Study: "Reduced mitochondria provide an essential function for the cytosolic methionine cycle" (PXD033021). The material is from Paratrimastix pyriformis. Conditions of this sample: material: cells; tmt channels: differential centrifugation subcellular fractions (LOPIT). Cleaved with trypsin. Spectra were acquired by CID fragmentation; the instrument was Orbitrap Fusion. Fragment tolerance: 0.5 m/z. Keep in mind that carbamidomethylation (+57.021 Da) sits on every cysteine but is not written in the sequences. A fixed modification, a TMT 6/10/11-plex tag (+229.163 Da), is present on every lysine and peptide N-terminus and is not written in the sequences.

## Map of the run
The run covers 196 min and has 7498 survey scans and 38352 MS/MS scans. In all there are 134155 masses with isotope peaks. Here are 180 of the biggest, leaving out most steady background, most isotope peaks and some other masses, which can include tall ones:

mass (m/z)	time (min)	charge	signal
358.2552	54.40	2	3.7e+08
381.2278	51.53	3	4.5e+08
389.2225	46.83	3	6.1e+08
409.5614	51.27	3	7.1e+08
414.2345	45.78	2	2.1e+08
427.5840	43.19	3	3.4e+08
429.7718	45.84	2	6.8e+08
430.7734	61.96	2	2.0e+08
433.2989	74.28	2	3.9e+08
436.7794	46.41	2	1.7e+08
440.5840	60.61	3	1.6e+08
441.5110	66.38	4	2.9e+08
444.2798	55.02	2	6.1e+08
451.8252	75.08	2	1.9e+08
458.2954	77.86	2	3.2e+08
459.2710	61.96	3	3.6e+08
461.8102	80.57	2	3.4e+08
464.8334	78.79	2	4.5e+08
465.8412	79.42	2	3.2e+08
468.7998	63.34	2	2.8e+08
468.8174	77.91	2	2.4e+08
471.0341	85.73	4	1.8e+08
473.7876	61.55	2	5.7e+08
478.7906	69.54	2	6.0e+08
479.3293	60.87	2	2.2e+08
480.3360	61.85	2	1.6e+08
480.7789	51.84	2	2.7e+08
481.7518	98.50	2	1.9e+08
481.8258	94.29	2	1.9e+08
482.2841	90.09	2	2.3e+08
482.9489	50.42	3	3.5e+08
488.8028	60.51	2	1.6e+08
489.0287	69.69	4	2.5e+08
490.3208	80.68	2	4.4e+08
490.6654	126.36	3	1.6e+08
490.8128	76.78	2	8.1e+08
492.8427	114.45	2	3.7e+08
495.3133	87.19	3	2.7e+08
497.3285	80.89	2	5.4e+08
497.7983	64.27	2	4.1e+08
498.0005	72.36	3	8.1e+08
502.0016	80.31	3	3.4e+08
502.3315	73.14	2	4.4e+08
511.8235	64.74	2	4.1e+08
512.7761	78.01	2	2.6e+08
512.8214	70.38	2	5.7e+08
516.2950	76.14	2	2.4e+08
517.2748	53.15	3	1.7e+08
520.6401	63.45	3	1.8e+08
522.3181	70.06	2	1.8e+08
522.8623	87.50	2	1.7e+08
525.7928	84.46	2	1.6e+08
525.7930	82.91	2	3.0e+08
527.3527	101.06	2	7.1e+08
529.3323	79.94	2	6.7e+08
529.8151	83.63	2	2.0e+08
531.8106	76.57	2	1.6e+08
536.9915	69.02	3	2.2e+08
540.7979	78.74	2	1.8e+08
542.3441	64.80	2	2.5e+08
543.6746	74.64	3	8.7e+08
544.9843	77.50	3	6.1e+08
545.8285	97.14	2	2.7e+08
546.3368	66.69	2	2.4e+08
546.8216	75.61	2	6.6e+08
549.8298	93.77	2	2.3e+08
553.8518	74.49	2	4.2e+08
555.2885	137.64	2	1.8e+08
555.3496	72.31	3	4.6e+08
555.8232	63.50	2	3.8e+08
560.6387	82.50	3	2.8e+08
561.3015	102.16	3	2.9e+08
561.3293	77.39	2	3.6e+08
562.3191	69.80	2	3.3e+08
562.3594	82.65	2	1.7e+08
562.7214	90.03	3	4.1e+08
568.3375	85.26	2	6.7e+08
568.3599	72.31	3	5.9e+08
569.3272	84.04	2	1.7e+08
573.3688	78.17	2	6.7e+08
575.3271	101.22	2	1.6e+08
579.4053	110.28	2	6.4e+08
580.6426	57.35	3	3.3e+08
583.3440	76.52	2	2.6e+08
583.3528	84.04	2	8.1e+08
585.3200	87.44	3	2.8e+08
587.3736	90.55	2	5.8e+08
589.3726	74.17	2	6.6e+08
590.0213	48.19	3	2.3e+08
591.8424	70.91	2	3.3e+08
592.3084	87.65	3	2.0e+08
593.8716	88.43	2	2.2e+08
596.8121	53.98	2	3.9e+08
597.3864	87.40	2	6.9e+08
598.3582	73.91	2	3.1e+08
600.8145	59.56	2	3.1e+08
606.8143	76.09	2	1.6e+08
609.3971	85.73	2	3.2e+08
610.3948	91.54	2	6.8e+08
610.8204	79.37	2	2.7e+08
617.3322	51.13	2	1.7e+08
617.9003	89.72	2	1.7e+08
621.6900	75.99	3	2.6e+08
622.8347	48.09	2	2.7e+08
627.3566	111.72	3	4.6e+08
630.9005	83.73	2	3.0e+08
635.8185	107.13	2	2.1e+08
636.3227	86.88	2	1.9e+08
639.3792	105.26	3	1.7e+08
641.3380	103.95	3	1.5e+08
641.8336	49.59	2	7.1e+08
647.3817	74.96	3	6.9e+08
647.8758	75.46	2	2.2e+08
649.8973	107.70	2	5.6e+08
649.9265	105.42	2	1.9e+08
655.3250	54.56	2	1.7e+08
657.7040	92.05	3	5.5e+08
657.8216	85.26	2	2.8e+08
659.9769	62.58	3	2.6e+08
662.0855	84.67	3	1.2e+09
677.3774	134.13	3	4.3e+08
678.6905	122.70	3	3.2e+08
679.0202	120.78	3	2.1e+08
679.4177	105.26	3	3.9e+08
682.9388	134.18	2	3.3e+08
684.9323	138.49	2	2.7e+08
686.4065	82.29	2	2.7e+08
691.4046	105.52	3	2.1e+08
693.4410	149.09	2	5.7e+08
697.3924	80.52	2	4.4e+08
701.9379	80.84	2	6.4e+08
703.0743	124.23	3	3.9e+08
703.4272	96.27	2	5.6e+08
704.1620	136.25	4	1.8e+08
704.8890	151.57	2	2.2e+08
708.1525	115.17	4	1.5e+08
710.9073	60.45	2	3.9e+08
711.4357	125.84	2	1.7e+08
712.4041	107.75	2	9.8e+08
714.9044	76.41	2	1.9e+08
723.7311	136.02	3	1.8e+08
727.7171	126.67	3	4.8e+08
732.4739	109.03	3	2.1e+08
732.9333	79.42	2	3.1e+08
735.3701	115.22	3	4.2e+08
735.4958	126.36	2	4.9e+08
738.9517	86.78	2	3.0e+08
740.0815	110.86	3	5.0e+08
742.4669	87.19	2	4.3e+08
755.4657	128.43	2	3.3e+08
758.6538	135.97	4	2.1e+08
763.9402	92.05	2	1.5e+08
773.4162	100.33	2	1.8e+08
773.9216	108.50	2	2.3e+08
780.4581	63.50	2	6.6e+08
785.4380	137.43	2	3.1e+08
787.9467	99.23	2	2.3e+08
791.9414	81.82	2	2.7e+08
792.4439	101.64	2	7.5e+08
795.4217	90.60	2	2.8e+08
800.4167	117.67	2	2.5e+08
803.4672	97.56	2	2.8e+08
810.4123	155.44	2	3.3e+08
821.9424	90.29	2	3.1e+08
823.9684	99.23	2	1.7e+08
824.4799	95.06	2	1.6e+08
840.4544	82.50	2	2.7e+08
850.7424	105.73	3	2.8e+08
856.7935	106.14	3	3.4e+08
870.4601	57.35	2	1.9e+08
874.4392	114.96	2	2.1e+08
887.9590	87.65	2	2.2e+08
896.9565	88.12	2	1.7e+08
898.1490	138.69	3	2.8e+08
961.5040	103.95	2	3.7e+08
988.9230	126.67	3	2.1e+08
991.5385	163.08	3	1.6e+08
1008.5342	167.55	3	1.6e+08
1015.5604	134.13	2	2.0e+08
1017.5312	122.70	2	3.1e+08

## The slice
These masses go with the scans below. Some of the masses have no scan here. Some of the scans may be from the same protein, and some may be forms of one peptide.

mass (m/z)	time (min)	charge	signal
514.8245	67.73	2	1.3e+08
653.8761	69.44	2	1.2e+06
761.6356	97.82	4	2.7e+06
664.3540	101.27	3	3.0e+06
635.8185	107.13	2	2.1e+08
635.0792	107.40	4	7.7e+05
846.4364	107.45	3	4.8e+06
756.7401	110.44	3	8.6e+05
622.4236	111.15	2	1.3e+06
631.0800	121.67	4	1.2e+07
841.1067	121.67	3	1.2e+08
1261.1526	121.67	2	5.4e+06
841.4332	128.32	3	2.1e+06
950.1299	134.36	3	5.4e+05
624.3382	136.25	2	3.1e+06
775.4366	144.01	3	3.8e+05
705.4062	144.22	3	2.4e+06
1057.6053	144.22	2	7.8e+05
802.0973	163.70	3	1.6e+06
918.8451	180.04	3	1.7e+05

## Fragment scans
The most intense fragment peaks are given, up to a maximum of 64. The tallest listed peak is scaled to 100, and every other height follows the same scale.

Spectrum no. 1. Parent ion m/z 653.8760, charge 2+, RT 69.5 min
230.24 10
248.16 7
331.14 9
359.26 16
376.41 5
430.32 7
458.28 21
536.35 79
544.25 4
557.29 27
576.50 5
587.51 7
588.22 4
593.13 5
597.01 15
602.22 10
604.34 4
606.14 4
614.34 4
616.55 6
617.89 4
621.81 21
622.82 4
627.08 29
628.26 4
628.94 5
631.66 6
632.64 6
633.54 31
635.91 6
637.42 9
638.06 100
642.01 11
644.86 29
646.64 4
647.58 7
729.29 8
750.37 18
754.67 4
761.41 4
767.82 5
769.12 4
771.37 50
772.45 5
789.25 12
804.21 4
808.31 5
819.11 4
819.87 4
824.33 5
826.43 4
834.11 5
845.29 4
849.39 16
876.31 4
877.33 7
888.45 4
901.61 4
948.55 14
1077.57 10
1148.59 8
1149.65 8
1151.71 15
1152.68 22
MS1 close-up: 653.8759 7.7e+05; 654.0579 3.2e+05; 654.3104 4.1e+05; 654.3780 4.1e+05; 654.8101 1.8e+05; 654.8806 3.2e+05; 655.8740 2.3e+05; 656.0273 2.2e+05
Ranked matches:
- EVVVDCK: 95%
Annotation:
| m/z | ion |
|---|---|
| 376.41 | y1+ |
| 536.35 | y2+ |
| 750.37 | y4+ |
| 849.39 | y5+ |
| 948.55 | y6+ |
| 359.26 | b1+ |
| 458.28 | b2+ |
| 557.29 | b3+ |
| 771.37 | b5+ |
| 331.14 | a1+ |
| 430.32 | a2+ |
| 644.86 | precursor-H2O++ |
| 772.45 | b5+ 13C |

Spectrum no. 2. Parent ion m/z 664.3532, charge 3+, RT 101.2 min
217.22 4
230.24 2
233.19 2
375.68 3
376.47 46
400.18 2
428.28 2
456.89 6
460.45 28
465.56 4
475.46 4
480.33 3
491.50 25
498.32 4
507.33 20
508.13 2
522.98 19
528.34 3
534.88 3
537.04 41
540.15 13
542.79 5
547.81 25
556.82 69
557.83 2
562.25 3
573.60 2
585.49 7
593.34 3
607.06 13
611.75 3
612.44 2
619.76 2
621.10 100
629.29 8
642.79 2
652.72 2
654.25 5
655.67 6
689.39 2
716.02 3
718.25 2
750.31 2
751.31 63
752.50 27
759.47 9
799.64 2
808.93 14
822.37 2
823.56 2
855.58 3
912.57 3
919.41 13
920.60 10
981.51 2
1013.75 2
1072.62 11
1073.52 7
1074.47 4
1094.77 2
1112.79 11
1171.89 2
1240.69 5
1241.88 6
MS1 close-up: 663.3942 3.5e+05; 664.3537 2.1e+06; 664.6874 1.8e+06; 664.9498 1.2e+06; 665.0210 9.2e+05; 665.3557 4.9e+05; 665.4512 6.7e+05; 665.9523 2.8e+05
Ranked matches:
- LHIFDGCPAPYDK: 99%
Annotation:
| m/z | ion |
|---|---|
| 376.47 | y1+ |
| 491.50 | y2+ |
| 654.25 | y3+ |
| 822.37 | y5+ |
| 919.41 | y6+ |
| 460.45 | y6++ |
| 540.15 | y7++ |
| 480.33 | b2+ |
| 593.34 | b3+ |
| 855.58 | b5+ |
| 912.57 | b6+ |
| 456.89 | b6++ |
| 1072.62 | b7+ |
| 537.04 | b7++ |
| 585.49 | b8++ |
| 1240.69 | b9+ |
| 621.10 | b9++ |
| 751.31 | y4+ or b11++ |
| 1073.52 | b7+ 13C |

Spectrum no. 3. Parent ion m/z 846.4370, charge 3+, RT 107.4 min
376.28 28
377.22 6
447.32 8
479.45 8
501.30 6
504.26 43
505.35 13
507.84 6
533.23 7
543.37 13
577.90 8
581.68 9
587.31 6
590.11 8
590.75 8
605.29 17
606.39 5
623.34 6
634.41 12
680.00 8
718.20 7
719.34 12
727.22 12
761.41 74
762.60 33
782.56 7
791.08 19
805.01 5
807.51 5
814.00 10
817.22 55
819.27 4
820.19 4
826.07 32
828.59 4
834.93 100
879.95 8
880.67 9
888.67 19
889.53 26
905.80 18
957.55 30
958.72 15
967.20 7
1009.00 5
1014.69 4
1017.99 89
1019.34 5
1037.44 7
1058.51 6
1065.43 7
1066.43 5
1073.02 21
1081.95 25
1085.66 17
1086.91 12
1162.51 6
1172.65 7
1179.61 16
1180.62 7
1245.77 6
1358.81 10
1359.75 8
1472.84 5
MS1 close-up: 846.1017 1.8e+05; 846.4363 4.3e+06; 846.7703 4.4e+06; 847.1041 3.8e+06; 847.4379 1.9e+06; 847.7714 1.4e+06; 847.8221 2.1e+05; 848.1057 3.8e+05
Ranked matches:
- ITM[Oxidation]GLPVGACINCADNTGAK: 99%
Annotation:
| m/z | ion |
|---|---|
| 376.28 | y1+ |
| 447.32 | y2+ |
| 504.26 | y3+ |
| 605.29 | y4+ |
| 719.34 | y5+ |
| 1065.43 | y8+ |
| 533.23 | y8++ |
| 1179.61 | y9+ |
| 727.22 | y11++ |
| 791.08 | y13++ |
| 761.41 | b5+ |
| 957.55 | b7+ |
| 1014.69 | b8+ |
| 1085.66 | b9+ |
| 543.37 | b9++ |
| 1245.77 | b10+ |
| 623.34 | b10++ |
| 1358.81 | b11+ |
| 680.00 | b11++ |
| 1472.84 | b12+ |
| 817.22 | b13++ |
| 967.20 | b16++ |
| 1081.95 | b19++ |
| 587.31 | y4-H2O+ |
| 1162.51 | y9-NH3+ |
| 879.95 | y15-H2O++ |
| 377.22 | y1+ 13C |
| 505.35 | y3+ 13C |
| 606.39 | y4+ 13C |
| 958.72 | b7+ 13C |
| 1066.43 | y8+ 13C |
| 1180.62 | y9+ 13C |
| 1359.75 | b11+ 13C |

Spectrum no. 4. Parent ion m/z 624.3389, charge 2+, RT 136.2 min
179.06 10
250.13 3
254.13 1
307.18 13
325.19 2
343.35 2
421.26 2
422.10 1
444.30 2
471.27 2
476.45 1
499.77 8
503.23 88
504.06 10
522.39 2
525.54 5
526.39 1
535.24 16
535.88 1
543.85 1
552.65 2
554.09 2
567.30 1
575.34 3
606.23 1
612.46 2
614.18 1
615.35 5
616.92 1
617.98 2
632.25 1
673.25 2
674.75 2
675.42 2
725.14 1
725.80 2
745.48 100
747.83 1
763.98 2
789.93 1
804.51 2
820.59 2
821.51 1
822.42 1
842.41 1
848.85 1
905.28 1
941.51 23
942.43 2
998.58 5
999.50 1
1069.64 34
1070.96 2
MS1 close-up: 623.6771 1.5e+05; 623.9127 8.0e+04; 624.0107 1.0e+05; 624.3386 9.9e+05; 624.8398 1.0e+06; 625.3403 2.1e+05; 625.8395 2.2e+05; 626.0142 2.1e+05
Ranked matches:
- ITMGLPVGAC: 99%
Annotation:
| m/z | ion |
|---|---|
| 179.06 | y1+ |
| 250.13 | y2+ |
| 307.18 | y3+ |
| 503.23 | y5+ |
| 673.25 | y7+ |
| 804.51 | y8+ |
| 343.35 | b1+ |
| 575.34 | b3+ |
| 745.48 | b5+ |
| 941.51 | b7+ |
| 998.58 | b8+ |
| 1069.64 | b9+ |
| 504.06 | y5+ 13C |
| 942.43 | b7+ 13C |
| 999.50 | b8+ 13C |

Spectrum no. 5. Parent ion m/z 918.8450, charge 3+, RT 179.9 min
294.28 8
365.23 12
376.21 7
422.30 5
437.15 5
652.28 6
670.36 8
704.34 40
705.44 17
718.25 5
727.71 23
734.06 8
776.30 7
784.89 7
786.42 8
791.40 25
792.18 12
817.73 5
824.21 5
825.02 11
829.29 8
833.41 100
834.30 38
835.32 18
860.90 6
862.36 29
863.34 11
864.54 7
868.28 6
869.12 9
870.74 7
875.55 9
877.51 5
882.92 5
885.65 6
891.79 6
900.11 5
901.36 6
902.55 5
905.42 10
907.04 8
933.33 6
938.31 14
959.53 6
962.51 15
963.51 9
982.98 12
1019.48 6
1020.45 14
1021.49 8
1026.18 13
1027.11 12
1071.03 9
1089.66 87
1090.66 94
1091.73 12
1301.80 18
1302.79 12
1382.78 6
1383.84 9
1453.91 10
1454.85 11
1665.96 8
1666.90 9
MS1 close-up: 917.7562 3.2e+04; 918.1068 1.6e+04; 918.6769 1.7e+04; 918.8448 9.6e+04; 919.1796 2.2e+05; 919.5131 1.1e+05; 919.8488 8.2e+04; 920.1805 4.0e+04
Ranked matches:
- WLATFGLAPPVAPLASAASPGLDFR: 99%
Annotation:
| m/z | ion |
|---|---|
| 437.15 | y3+ |
| 704.34 | y6+ |
| 791.40 | y7+ |
| 862.36 | y8+ |
| 933.33 | y9+ |
| 1020.45 | y10+ |
| 1301.80 | y13+ |
| 784.89 | y16++ |
| 1665.96 | y17+ |
| 833.41 | y17++ |
| 869.12 | y18++ |
| 905.42 | b6+ |
| 1089.66 | b8+ |
| 1382.78 | b11+ |
| 1453.91 | b12+ |
| 868.28 | b15++ |
| 982.98 | b18++ |
| 1026.18 | b19++ |
| 938.31 | b17-H2O++ |
| 877.51 | a6+ |
| 727.71 | b12++ or y15-H2O++ |
| 705.44 | y6+ 13C |
| 863.34 | y8+ 13C |
| 1021.49 | y10+ 13C |
| 1302.79 | y13+ 13C |
| 1666.90 | y17+ 13C |

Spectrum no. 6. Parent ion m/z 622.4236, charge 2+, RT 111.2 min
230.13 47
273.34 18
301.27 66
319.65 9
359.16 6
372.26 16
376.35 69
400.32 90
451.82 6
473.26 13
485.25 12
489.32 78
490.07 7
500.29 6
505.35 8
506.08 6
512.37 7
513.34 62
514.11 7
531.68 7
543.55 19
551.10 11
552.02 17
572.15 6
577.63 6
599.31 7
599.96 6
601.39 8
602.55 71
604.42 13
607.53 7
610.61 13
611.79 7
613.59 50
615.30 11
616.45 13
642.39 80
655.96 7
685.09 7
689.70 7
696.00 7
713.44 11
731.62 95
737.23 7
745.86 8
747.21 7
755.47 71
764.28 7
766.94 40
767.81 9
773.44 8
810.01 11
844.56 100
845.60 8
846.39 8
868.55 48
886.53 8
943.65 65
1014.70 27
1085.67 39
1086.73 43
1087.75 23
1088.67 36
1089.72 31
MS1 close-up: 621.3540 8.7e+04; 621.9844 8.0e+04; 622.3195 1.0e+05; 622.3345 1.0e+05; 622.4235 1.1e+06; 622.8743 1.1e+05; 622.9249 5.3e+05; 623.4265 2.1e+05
Ranked matches:
- AVQ[Deamidated]LLLK: 35%
- AVLQ[Deamidated]LLK: 35%
- EALVLIK: 30%
Annotation for the leading candidate:
| m/z | ion |
|---|---|
| 376.35 | y1+ |
| 489.32 | y2+ |
| 602.55 | y3+ |
| 844.56 | y5+ |
| 943.65 | y6+ |
| 301.27 | b1+ |
| 400.32 | b2+ |
| 642.39 | b4+ |
| 755.47 | b5+ |
| 868.55 | b6+ |
| 359.16 | y1-NH3+ |
| 512.37 | b3-NH3+ |
| 273.34 | a1+ |
| 372.26 | a2+ |
| 613.59 | precursor-H2O++ |
| 845.60 | y5+ 13C |

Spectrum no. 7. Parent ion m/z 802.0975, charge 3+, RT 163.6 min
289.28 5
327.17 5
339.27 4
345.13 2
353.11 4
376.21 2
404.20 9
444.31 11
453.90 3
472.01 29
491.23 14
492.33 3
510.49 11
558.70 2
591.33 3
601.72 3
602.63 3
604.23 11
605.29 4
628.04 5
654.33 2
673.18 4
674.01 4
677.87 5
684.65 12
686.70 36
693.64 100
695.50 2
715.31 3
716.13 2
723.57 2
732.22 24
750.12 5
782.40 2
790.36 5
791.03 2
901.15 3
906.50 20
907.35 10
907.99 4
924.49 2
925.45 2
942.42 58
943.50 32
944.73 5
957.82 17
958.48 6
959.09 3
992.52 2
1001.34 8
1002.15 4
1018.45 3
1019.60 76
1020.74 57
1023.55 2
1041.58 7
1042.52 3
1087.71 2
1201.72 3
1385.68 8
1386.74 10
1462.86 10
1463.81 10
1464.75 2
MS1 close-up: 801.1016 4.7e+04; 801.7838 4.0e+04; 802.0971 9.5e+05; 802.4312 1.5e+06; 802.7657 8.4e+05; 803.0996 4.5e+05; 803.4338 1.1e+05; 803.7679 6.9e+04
Ranked matches: unknown

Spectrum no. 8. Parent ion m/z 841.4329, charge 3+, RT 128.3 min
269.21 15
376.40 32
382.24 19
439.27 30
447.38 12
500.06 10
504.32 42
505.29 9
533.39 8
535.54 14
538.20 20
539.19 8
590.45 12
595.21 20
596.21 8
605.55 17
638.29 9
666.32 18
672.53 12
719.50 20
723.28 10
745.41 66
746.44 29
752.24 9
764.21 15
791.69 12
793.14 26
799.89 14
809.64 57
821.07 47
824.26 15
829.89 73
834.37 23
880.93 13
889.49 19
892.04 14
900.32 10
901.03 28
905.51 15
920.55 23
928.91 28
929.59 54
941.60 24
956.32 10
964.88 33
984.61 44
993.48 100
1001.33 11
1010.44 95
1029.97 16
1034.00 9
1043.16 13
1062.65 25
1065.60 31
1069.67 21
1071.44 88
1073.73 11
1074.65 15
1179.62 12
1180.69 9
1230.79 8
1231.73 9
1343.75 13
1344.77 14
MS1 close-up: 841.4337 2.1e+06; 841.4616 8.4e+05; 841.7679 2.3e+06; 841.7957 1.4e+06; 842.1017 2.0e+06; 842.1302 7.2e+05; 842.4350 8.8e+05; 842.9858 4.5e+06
Ranked matches:
- ITMGLPVGACIN[Deamidated]CADNTGAK: 40%
Annotation:
| m/z | ion |
|---|---|
| 376.40 | y1+ |
| 447.38 | y2+ |
| 504.32 | y3+ |
| 605.55 | y4+ |
| 719.50 | y5+ |
| 834.37 | y6+ |
| 905.51 | y7+ |
| 1065.60 | y8+ |
| 533.39 | y8++ |
| 791.69 | y13++ |
| 889.49 | y15++ |
| 745.41 | b5+ |
| 941.60 | b7+ |
| 1069.67 | b9+ |
| 809.64 | b13++ |
| 1010.44 | b17++ |
| 505.29 | y3+ 13C |
| 746.44 | b5+ 13C |

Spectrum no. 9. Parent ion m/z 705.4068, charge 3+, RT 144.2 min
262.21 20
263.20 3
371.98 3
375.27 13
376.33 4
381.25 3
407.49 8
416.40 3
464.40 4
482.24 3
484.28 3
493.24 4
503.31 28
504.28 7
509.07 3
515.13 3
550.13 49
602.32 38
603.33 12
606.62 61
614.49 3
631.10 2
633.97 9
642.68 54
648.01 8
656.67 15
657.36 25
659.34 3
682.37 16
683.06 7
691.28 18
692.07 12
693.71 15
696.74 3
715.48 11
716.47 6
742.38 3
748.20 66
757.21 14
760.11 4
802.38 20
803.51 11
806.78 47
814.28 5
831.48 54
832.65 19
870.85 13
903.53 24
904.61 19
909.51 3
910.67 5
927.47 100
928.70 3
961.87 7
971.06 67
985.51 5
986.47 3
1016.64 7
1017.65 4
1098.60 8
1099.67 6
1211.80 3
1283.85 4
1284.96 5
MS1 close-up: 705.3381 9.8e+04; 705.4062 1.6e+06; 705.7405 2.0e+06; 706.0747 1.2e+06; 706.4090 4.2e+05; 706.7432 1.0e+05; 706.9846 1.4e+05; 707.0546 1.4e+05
Ranked matches:
- GVASDTAPGLITSIVQLSR: 99%
Annotation:
| m/z | ion |
|---|---|
| 262.21 | y2+ |
| 375.27 | y3+ |
| 503.31 | y4+ |
| 602.32 | y5+ |
| 715.48 | y6+ |
| 802.38 | y7+ |
| 903.53 | y8+ |
| 1016.64 | y9+ |
| 509.07 | y9++ |
| 1283.85 | y12+ |
| 642.68 | y12++ |
| 659.34 | b5+ |
| 831.48 | b7+ |
| 985.51 | b9+ |
| 493.24 | b9++ |
| 1098.60 | b10+ |
| 550.13 | b10++ |
| 1211.80 | b11+ |
| 606.62 | b11++ |
| 657.36 | b12++ |
| 757.21 | b14++ |
| 806.78 | b15++ |
| 870.85 | b16++ |
| 927.47 | b17++ |
| 742.38 | b6-H2O+ |
| 484.28 | b9-H2O++ |
| 648.01 | b12-H2O++ |
| 748.20 | b14-H2O++ |
| 376.33 | y3+ 13C |
| 504.28 | y4+ 13C |
| 603.33 | y5+ 13C |
| 716.47 | y6+ 13C |
| 832.65 | b7+ 13C |
| 986.47 | b9+ 13C |
| 1017.65 | y9+ 13C |
| 1099.67 | b10+ 13C |

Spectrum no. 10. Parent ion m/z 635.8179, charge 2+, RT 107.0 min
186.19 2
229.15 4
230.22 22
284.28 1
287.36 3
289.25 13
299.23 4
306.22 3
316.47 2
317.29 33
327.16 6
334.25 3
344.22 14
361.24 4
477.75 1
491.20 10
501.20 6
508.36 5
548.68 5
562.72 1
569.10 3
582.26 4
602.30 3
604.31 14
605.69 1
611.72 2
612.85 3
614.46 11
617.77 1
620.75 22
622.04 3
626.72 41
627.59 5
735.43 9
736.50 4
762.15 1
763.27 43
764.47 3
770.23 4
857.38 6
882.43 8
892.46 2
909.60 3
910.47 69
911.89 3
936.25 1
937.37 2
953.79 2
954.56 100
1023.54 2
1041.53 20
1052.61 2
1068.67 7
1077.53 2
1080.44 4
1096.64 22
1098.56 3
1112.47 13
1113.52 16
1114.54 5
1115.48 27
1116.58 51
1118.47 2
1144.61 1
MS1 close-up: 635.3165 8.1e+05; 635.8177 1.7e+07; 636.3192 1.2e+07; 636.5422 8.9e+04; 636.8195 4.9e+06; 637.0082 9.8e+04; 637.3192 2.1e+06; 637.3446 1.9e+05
Ranked matches:
- SPSMMFWR: 99%
Annotation:
| m/z | ion |
|---|---|
| 361.24 | y2+ |
| 508.36 | y3+ |
| 770.23 | y5+ |
| 857.38 | y6+ |
| 954.56 | y7+ |
| 317.29 | b1+ |
| 501.20 | b3+ |
| 763.27 | b5+ |
| 910.47 | b6+ |
| 1096.64 | b7+ |
| 344.22 | y2-NH3+ |
| 491.20 | y3-NH3+ |
| 937.37 | y7-NH3+ |
| 614.46 | b4-H2O+ |
| 892.46 | b6-H2O+ |
| 289.25 | a1+ |
| 604.31 | a4+ |
| 735.43 | a5+ |
| 882.43 | a6+ |
| 626.72 | precursor-H2O++ |
| 764.47 | b5+ 13C |

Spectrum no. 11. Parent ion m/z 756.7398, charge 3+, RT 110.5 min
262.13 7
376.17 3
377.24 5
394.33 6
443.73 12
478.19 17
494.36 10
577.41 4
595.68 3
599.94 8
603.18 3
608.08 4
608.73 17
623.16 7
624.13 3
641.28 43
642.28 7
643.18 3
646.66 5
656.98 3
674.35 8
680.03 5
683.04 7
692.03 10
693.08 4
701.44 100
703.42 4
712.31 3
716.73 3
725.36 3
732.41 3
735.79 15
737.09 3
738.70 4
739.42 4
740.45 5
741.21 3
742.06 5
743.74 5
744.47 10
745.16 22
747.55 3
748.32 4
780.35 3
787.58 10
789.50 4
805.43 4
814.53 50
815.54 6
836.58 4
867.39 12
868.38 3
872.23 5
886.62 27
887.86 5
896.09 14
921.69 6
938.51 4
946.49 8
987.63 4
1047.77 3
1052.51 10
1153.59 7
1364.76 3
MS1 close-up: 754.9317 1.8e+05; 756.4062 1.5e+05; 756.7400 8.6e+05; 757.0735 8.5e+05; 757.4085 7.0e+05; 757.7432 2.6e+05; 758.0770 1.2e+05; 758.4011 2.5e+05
Ranked matches:
- GSAGTALVTQTNALIYTDSR: 99%
Annotation:
| m/z | ion |
|---|---|
| 262.13 | y2+ |
| 377.24 | y3+ |
| 478.19 | y4+ |
| 641.28 | y5+ |
| 867.39 | y7+ |
| 938.51 | y8+ |
| 1052.51 | y9+ |
| 1153.59 | y10+ |
| 577.41 | y10++ |
| 692.03 | y12++ |
| 674.35 | b6+ |
| 787.58 | b7+ |
| 886.62 | b8+ |
| 443.73 | b8++ |
| 987.63 | b9+ |
| 494.36 | b9++ |
| 608.73 | b11++ |
| 701.44 | b13++ |
| 814.53 | b15++ |
| 896.09 | b16++ |
| 946.49 | b17++ |
| 732.41 | y13-H2O++ |
| 805.43 | b15-H2O++ |
| 642.28 | y5+ 13C |
| 868.38 | y7+ 13C |

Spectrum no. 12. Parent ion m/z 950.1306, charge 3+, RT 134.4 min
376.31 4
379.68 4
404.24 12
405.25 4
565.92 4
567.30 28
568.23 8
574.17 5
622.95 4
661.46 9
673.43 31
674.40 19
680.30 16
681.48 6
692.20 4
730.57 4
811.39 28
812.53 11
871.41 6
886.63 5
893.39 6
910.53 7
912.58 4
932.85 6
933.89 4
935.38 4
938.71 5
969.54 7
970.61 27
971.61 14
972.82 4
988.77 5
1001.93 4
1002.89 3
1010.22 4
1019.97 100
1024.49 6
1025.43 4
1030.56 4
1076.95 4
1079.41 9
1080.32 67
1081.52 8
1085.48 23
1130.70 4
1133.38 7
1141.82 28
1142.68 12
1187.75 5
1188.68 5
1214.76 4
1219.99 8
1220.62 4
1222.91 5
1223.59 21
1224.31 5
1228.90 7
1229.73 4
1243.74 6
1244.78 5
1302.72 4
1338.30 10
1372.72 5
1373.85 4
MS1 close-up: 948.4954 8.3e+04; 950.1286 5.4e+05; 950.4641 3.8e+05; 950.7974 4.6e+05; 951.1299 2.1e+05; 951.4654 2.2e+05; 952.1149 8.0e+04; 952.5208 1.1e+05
Ranked matches:
- SGEASPLVCIESSDYNVMLYQTR: 99%
Annotation:
| m/z | ion |
|---|---|
| 404.24 | y3+ |
| 567.30 | y4+ |
| 680.30 | y5+ |
| 811.39 | y6+ |
| 910.53 | y7+ |
| 1024.49 | y8+ |
| 1302.72 | y10+ |
| 661.46 | b5+ |
| 871.41 | b7+ |
| 970.61 | b8+ |
| 1130.70 | b9+ |
| 1243.74 | b10+ |
| 1372.72 | b11+ |
| 1019.97 | b17++ |
| 1141.82 | b19++ |
| 1085.48 | b18++ or y18-H2O++ |
| 405.25 | y3+ 13C |
| 568.23 | y4+ 13C |
| 681.48 | y5+ 13C |
| 812.53 | y6+ 13C |
| 971.61 | b8+ 13C |
| 1025.43 | y8+ 13C |
| 1244.78 | b10+ 13C |
| 1373.85 | b11+ 13C |

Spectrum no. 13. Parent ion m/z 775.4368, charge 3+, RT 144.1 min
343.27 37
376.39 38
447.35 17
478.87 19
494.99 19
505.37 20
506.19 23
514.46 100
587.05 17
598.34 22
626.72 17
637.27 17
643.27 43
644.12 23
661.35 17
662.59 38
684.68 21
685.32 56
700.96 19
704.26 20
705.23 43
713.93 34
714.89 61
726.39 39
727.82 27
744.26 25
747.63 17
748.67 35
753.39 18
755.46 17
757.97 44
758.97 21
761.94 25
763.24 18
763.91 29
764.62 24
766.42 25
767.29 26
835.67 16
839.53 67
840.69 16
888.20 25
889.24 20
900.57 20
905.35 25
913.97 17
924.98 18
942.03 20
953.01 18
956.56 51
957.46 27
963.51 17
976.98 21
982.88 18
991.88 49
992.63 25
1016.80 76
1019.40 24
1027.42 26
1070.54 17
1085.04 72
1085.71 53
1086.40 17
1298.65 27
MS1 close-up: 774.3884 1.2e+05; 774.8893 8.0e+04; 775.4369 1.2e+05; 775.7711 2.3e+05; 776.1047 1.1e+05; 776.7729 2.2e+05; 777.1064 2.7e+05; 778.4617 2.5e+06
Ranked matches:
- IVGVENDLIDQLWATRPR: 90%
Annotation:
| m/z | ion |
|---|---|
| 514.46 | y8++ |
| 685.32 | y11++ |
| 913.97 | y15++ |
| 942.03 | y16++ |
| 991.88 | y17++ |
| 343.27 | b1+ |
| 598.34 | b4+ |
| 956.56 | b7+ |
| 1027.42 | y8+ or b16++ |
| 957.46 | b7+ 13C |

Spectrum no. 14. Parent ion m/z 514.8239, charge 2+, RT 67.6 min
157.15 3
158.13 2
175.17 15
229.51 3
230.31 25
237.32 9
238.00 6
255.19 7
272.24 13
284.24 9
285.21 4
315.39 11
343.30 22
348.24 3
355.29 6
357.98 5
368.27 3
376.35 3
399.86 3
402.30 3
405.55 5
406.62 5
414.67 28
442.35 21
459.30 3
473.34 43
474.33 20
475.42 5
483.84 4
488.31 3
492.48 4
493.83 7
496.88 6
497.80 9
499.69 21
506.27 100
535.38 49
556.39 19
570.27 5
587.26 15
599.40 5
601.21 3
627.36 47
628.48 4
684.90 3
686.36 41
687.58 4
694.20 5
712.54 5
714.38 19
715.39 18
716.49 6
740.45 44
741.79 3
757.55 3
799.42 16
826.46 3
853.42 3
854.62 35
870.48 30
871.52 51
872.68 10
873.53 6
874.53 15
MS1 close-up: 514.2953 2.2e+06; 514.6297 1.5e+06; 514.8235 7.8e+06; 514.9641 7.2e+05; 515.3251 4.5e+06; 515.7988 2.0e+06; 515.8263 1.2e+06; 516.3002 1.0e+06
Ranked matches:
- LVNAINR: 98%
Annotation:
| m/z | ion |
|---|---|
| 175.17 | y1+ |
| 402.30 | y3+ |
| 473.34 | y4+ |
| 237.32 | y4++ |
| 587.26 | y5+ |
| 686.36 | y6+ |
| 343.30 | b1+ |
| 442.35 | b2+ |
| 556.39 | b3+ |
| 627.36 | b4+ |
| 740.45 | b5+ |
| 854.62 | b6+ |
| 157.15 | y1-H2O+ |
| 272.24 | y2-NH3+ |
| 570.27 | y5-NH3+ |
| 315.39 | a1+ |
| 599.40 | a4+ |
| 712.54 | a5+ |
| 506.27 | precursor-H2O++ |
| 628.48 | b4+ 13C |

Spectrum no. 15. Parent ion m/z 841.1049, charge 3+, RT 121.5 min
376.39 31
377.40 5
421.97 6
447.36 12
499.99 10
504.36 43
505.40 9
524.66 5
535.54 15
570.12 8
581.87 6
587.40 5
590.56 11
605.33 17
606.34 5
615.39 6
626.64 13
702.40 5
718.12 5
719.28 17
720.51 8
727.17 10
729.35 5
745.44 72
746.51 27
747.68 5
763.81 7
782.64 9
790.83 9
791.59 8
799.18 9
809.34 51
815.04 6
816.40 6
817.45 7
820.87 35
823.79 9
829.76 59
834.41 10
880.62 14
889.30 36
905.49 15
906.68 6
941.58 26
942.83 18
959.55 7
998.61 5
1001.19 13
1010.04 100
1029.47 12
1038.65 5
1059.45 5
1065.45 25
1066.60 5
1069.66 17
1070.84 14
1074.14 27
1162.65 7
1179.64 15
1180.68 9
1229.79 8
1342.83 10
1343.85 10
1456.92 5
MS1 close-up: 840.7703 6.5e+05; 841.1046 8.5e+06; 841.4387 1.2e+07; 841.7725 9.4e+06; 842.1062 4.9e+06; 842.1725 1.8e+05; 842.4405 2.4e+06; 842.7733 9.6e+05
Against scan 3, this peptide measures about 16.00 Da lighter. Recurring here: that scan's y1+, y2+, y3+, y4+, y8+, y9+, y11++ and y13++. Shifted by that mass, divided by the ion's charge: that scan's b5+ to 745.44, b7+ to 941.58, b8+ to 998.61, b9+ to 1069.66, b9++ to 535.54.
Ranked matches:
- ITMGLPVGACINCADNTGAK: 99%
Annotation:
| m/z | ion |
|---|---|
| 376.39 | y1+ |
| 447.36 | y2+ |
| 504.36 | y3+ |
| 605.33 | y4+ |
| 834.41 | y6+ |
| 905.49 | y7+ |
| 1065.45 | y8+ |
| 1179.64 | y9+ |
| 590.56 | y9++ |
| 727.17 | y11++ |
| 790.83 | y13++ |
| 889.30 | y15++ |
| 745.44 | b5+ |
| 941.58 | b7+ |
| 998.61 | b8+ |
| 499.99 | b8++ |
| 1069.66 | b9+ |
| 535.54 | b9++ |
| 1229.79 | b10+ |
| 1342.83 | b11+ |
| 1456.92 | b12+ |
| 809.34 | b13++ |
| 587.40 | y4-H2O+ |
| 702.40 | y5-NH3+ |
| 816.40 | y6-H2O+ |
| 817.45 | y6-NH3+ |
| 377.40 | y1+ 13C |
| 505.40 | y3+ 13C |
| 746.51 | b5+ 13C |
| 906.68 | y7+ 13C |
| 1066.60 | y8+ 13C |
| 1070.84 | b9+ 13C |
| 1180.68 | y9+ 13C |
| 1343.85 | b11+ 13C |

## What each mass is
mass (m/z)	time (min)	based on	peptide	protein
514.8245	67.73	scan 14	LVNAINR	ALG3 protein (A0ABQ8U8D8)
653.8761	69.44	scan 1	EVVVDCK	60S ribosomal protein L13a (A0ABQ8UI61)
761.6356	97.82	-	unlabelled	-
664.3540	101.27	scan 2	LHIFDGCPAPYDK	60S ribosomal protein L13a (A0ABQ8UI61)
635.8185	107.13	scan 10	SPSMMFWR	60S ribosomal protein L13a (A0ABQ8UI61)
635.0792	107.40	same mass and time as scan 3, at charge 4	ITM[Oxidation]GLPVGACINCADNTGAK	60S ribosomal protein L23 (A0ABQ8UN69)
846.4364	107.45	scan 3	ITM[Oxidation]GLPVGACINCADNTGAK	60S ribosomal protein L23 (A0ABQ8UN69)
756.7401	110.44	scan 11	GSAGTALVTQTNALIYTDSR	Xaa-Pro aminopeptidase 1 (A0ABQ8UF95)
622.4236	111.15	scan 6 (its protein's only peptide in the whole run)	AVQ[Deamidated]LLLK (only a guess)	Uncharacterized protein (A0ABQ8UE51), if the peptide is right (rests on one peptide)
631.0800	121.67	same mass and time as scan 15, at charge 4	ITMGLPVGACINCADNTGAK	60S ribosomal protein L23 (A0ABQ8UN69)
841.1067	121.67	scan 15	ITMGLPVGACINCADNTGAK	60S ribosomal protein L23 (A0ABQ8UN69)
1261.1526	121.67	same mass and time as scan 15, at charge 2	ITMGLPVGACINCADNTGAK	60S ribosomal protein L23 (A0ABQ8UN69)
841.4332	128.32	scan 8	ITMGLPVGACIN[Deamidated]CADNTGAK (only a guess)	60S ribosomal protein L23 (A0ABQ8UN69), if the peptide is right
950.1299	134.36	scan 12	SGEASPLVCIESSDYNVMLYQTR	Late endosomal/lysosomal adaptor and MAPK and MTOR activator 5 (A0ABQ8UMV4)
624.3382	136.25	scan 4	ITMGLPVGAC	60S ribosomal protein L23 (A0ABQ8UN69)
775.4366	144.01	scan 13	IVGVENDLIDQLWATRPR	Xaa-Pro aminopeptidase 1 (A0ABQ8UF95)
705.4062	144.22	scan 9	GVASDTAPGLITSIVQLSR	Late endosomal/lysosomal adaptor and MAPK and MTOR activator 5 (A0ABQ8UMV4)
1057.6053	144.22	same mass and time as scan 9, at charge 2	GVASDTAPGLITSIVQLSR	Late endosomal/lysosomal adaptor and MAPK and MTOR activator 5 (A0ABQ8UMV4)
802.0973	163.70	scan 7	unlabelled	-
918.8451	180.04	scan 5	WLATFGLAPPVAPLASAASPGLDFR	ALG3 protein (A0ABQ8U8D8)

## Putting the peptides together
- Scans 1, 2 and 10: 3 peptides of 60S ribosomal protein L13a (PAPYR_5686, A0ABQ8UI61). These scans cover residues 22-28, 91-98 and 118-130 of its 187 residues.
- Scans 3, 4 and 15: 2 peptides of 60S ribosomal protein L23 (PAPYR_3987, A0ABQ8UN69). These scans cover residues 398-417 of its 522 residues. Scan 8 may belong here too.
- Scans 5 and 14: 2 peptides of ALG3 protein (PAPYR_10632, A0ABQ8U8D8). These scans cover residues 770-794 and 1880-1886 of its 2056 residues.
- Scans 9 and 12: 2 peptides of Late endosomal/lysosomal adaptor and MAPK and MTOR activator 5 (PAPYR_3129, A0ABQ8UMV4). These scans cover residues 35-53 and 58-80 of its 91 residues.
- Scans 11 and 13: 2 peptides of Xaa-Pro aminopeptidase 1 (PAPYR_6459, A0ABQ8UF95). These scans cover residues 47-66 and 130-147 of its 651 residues.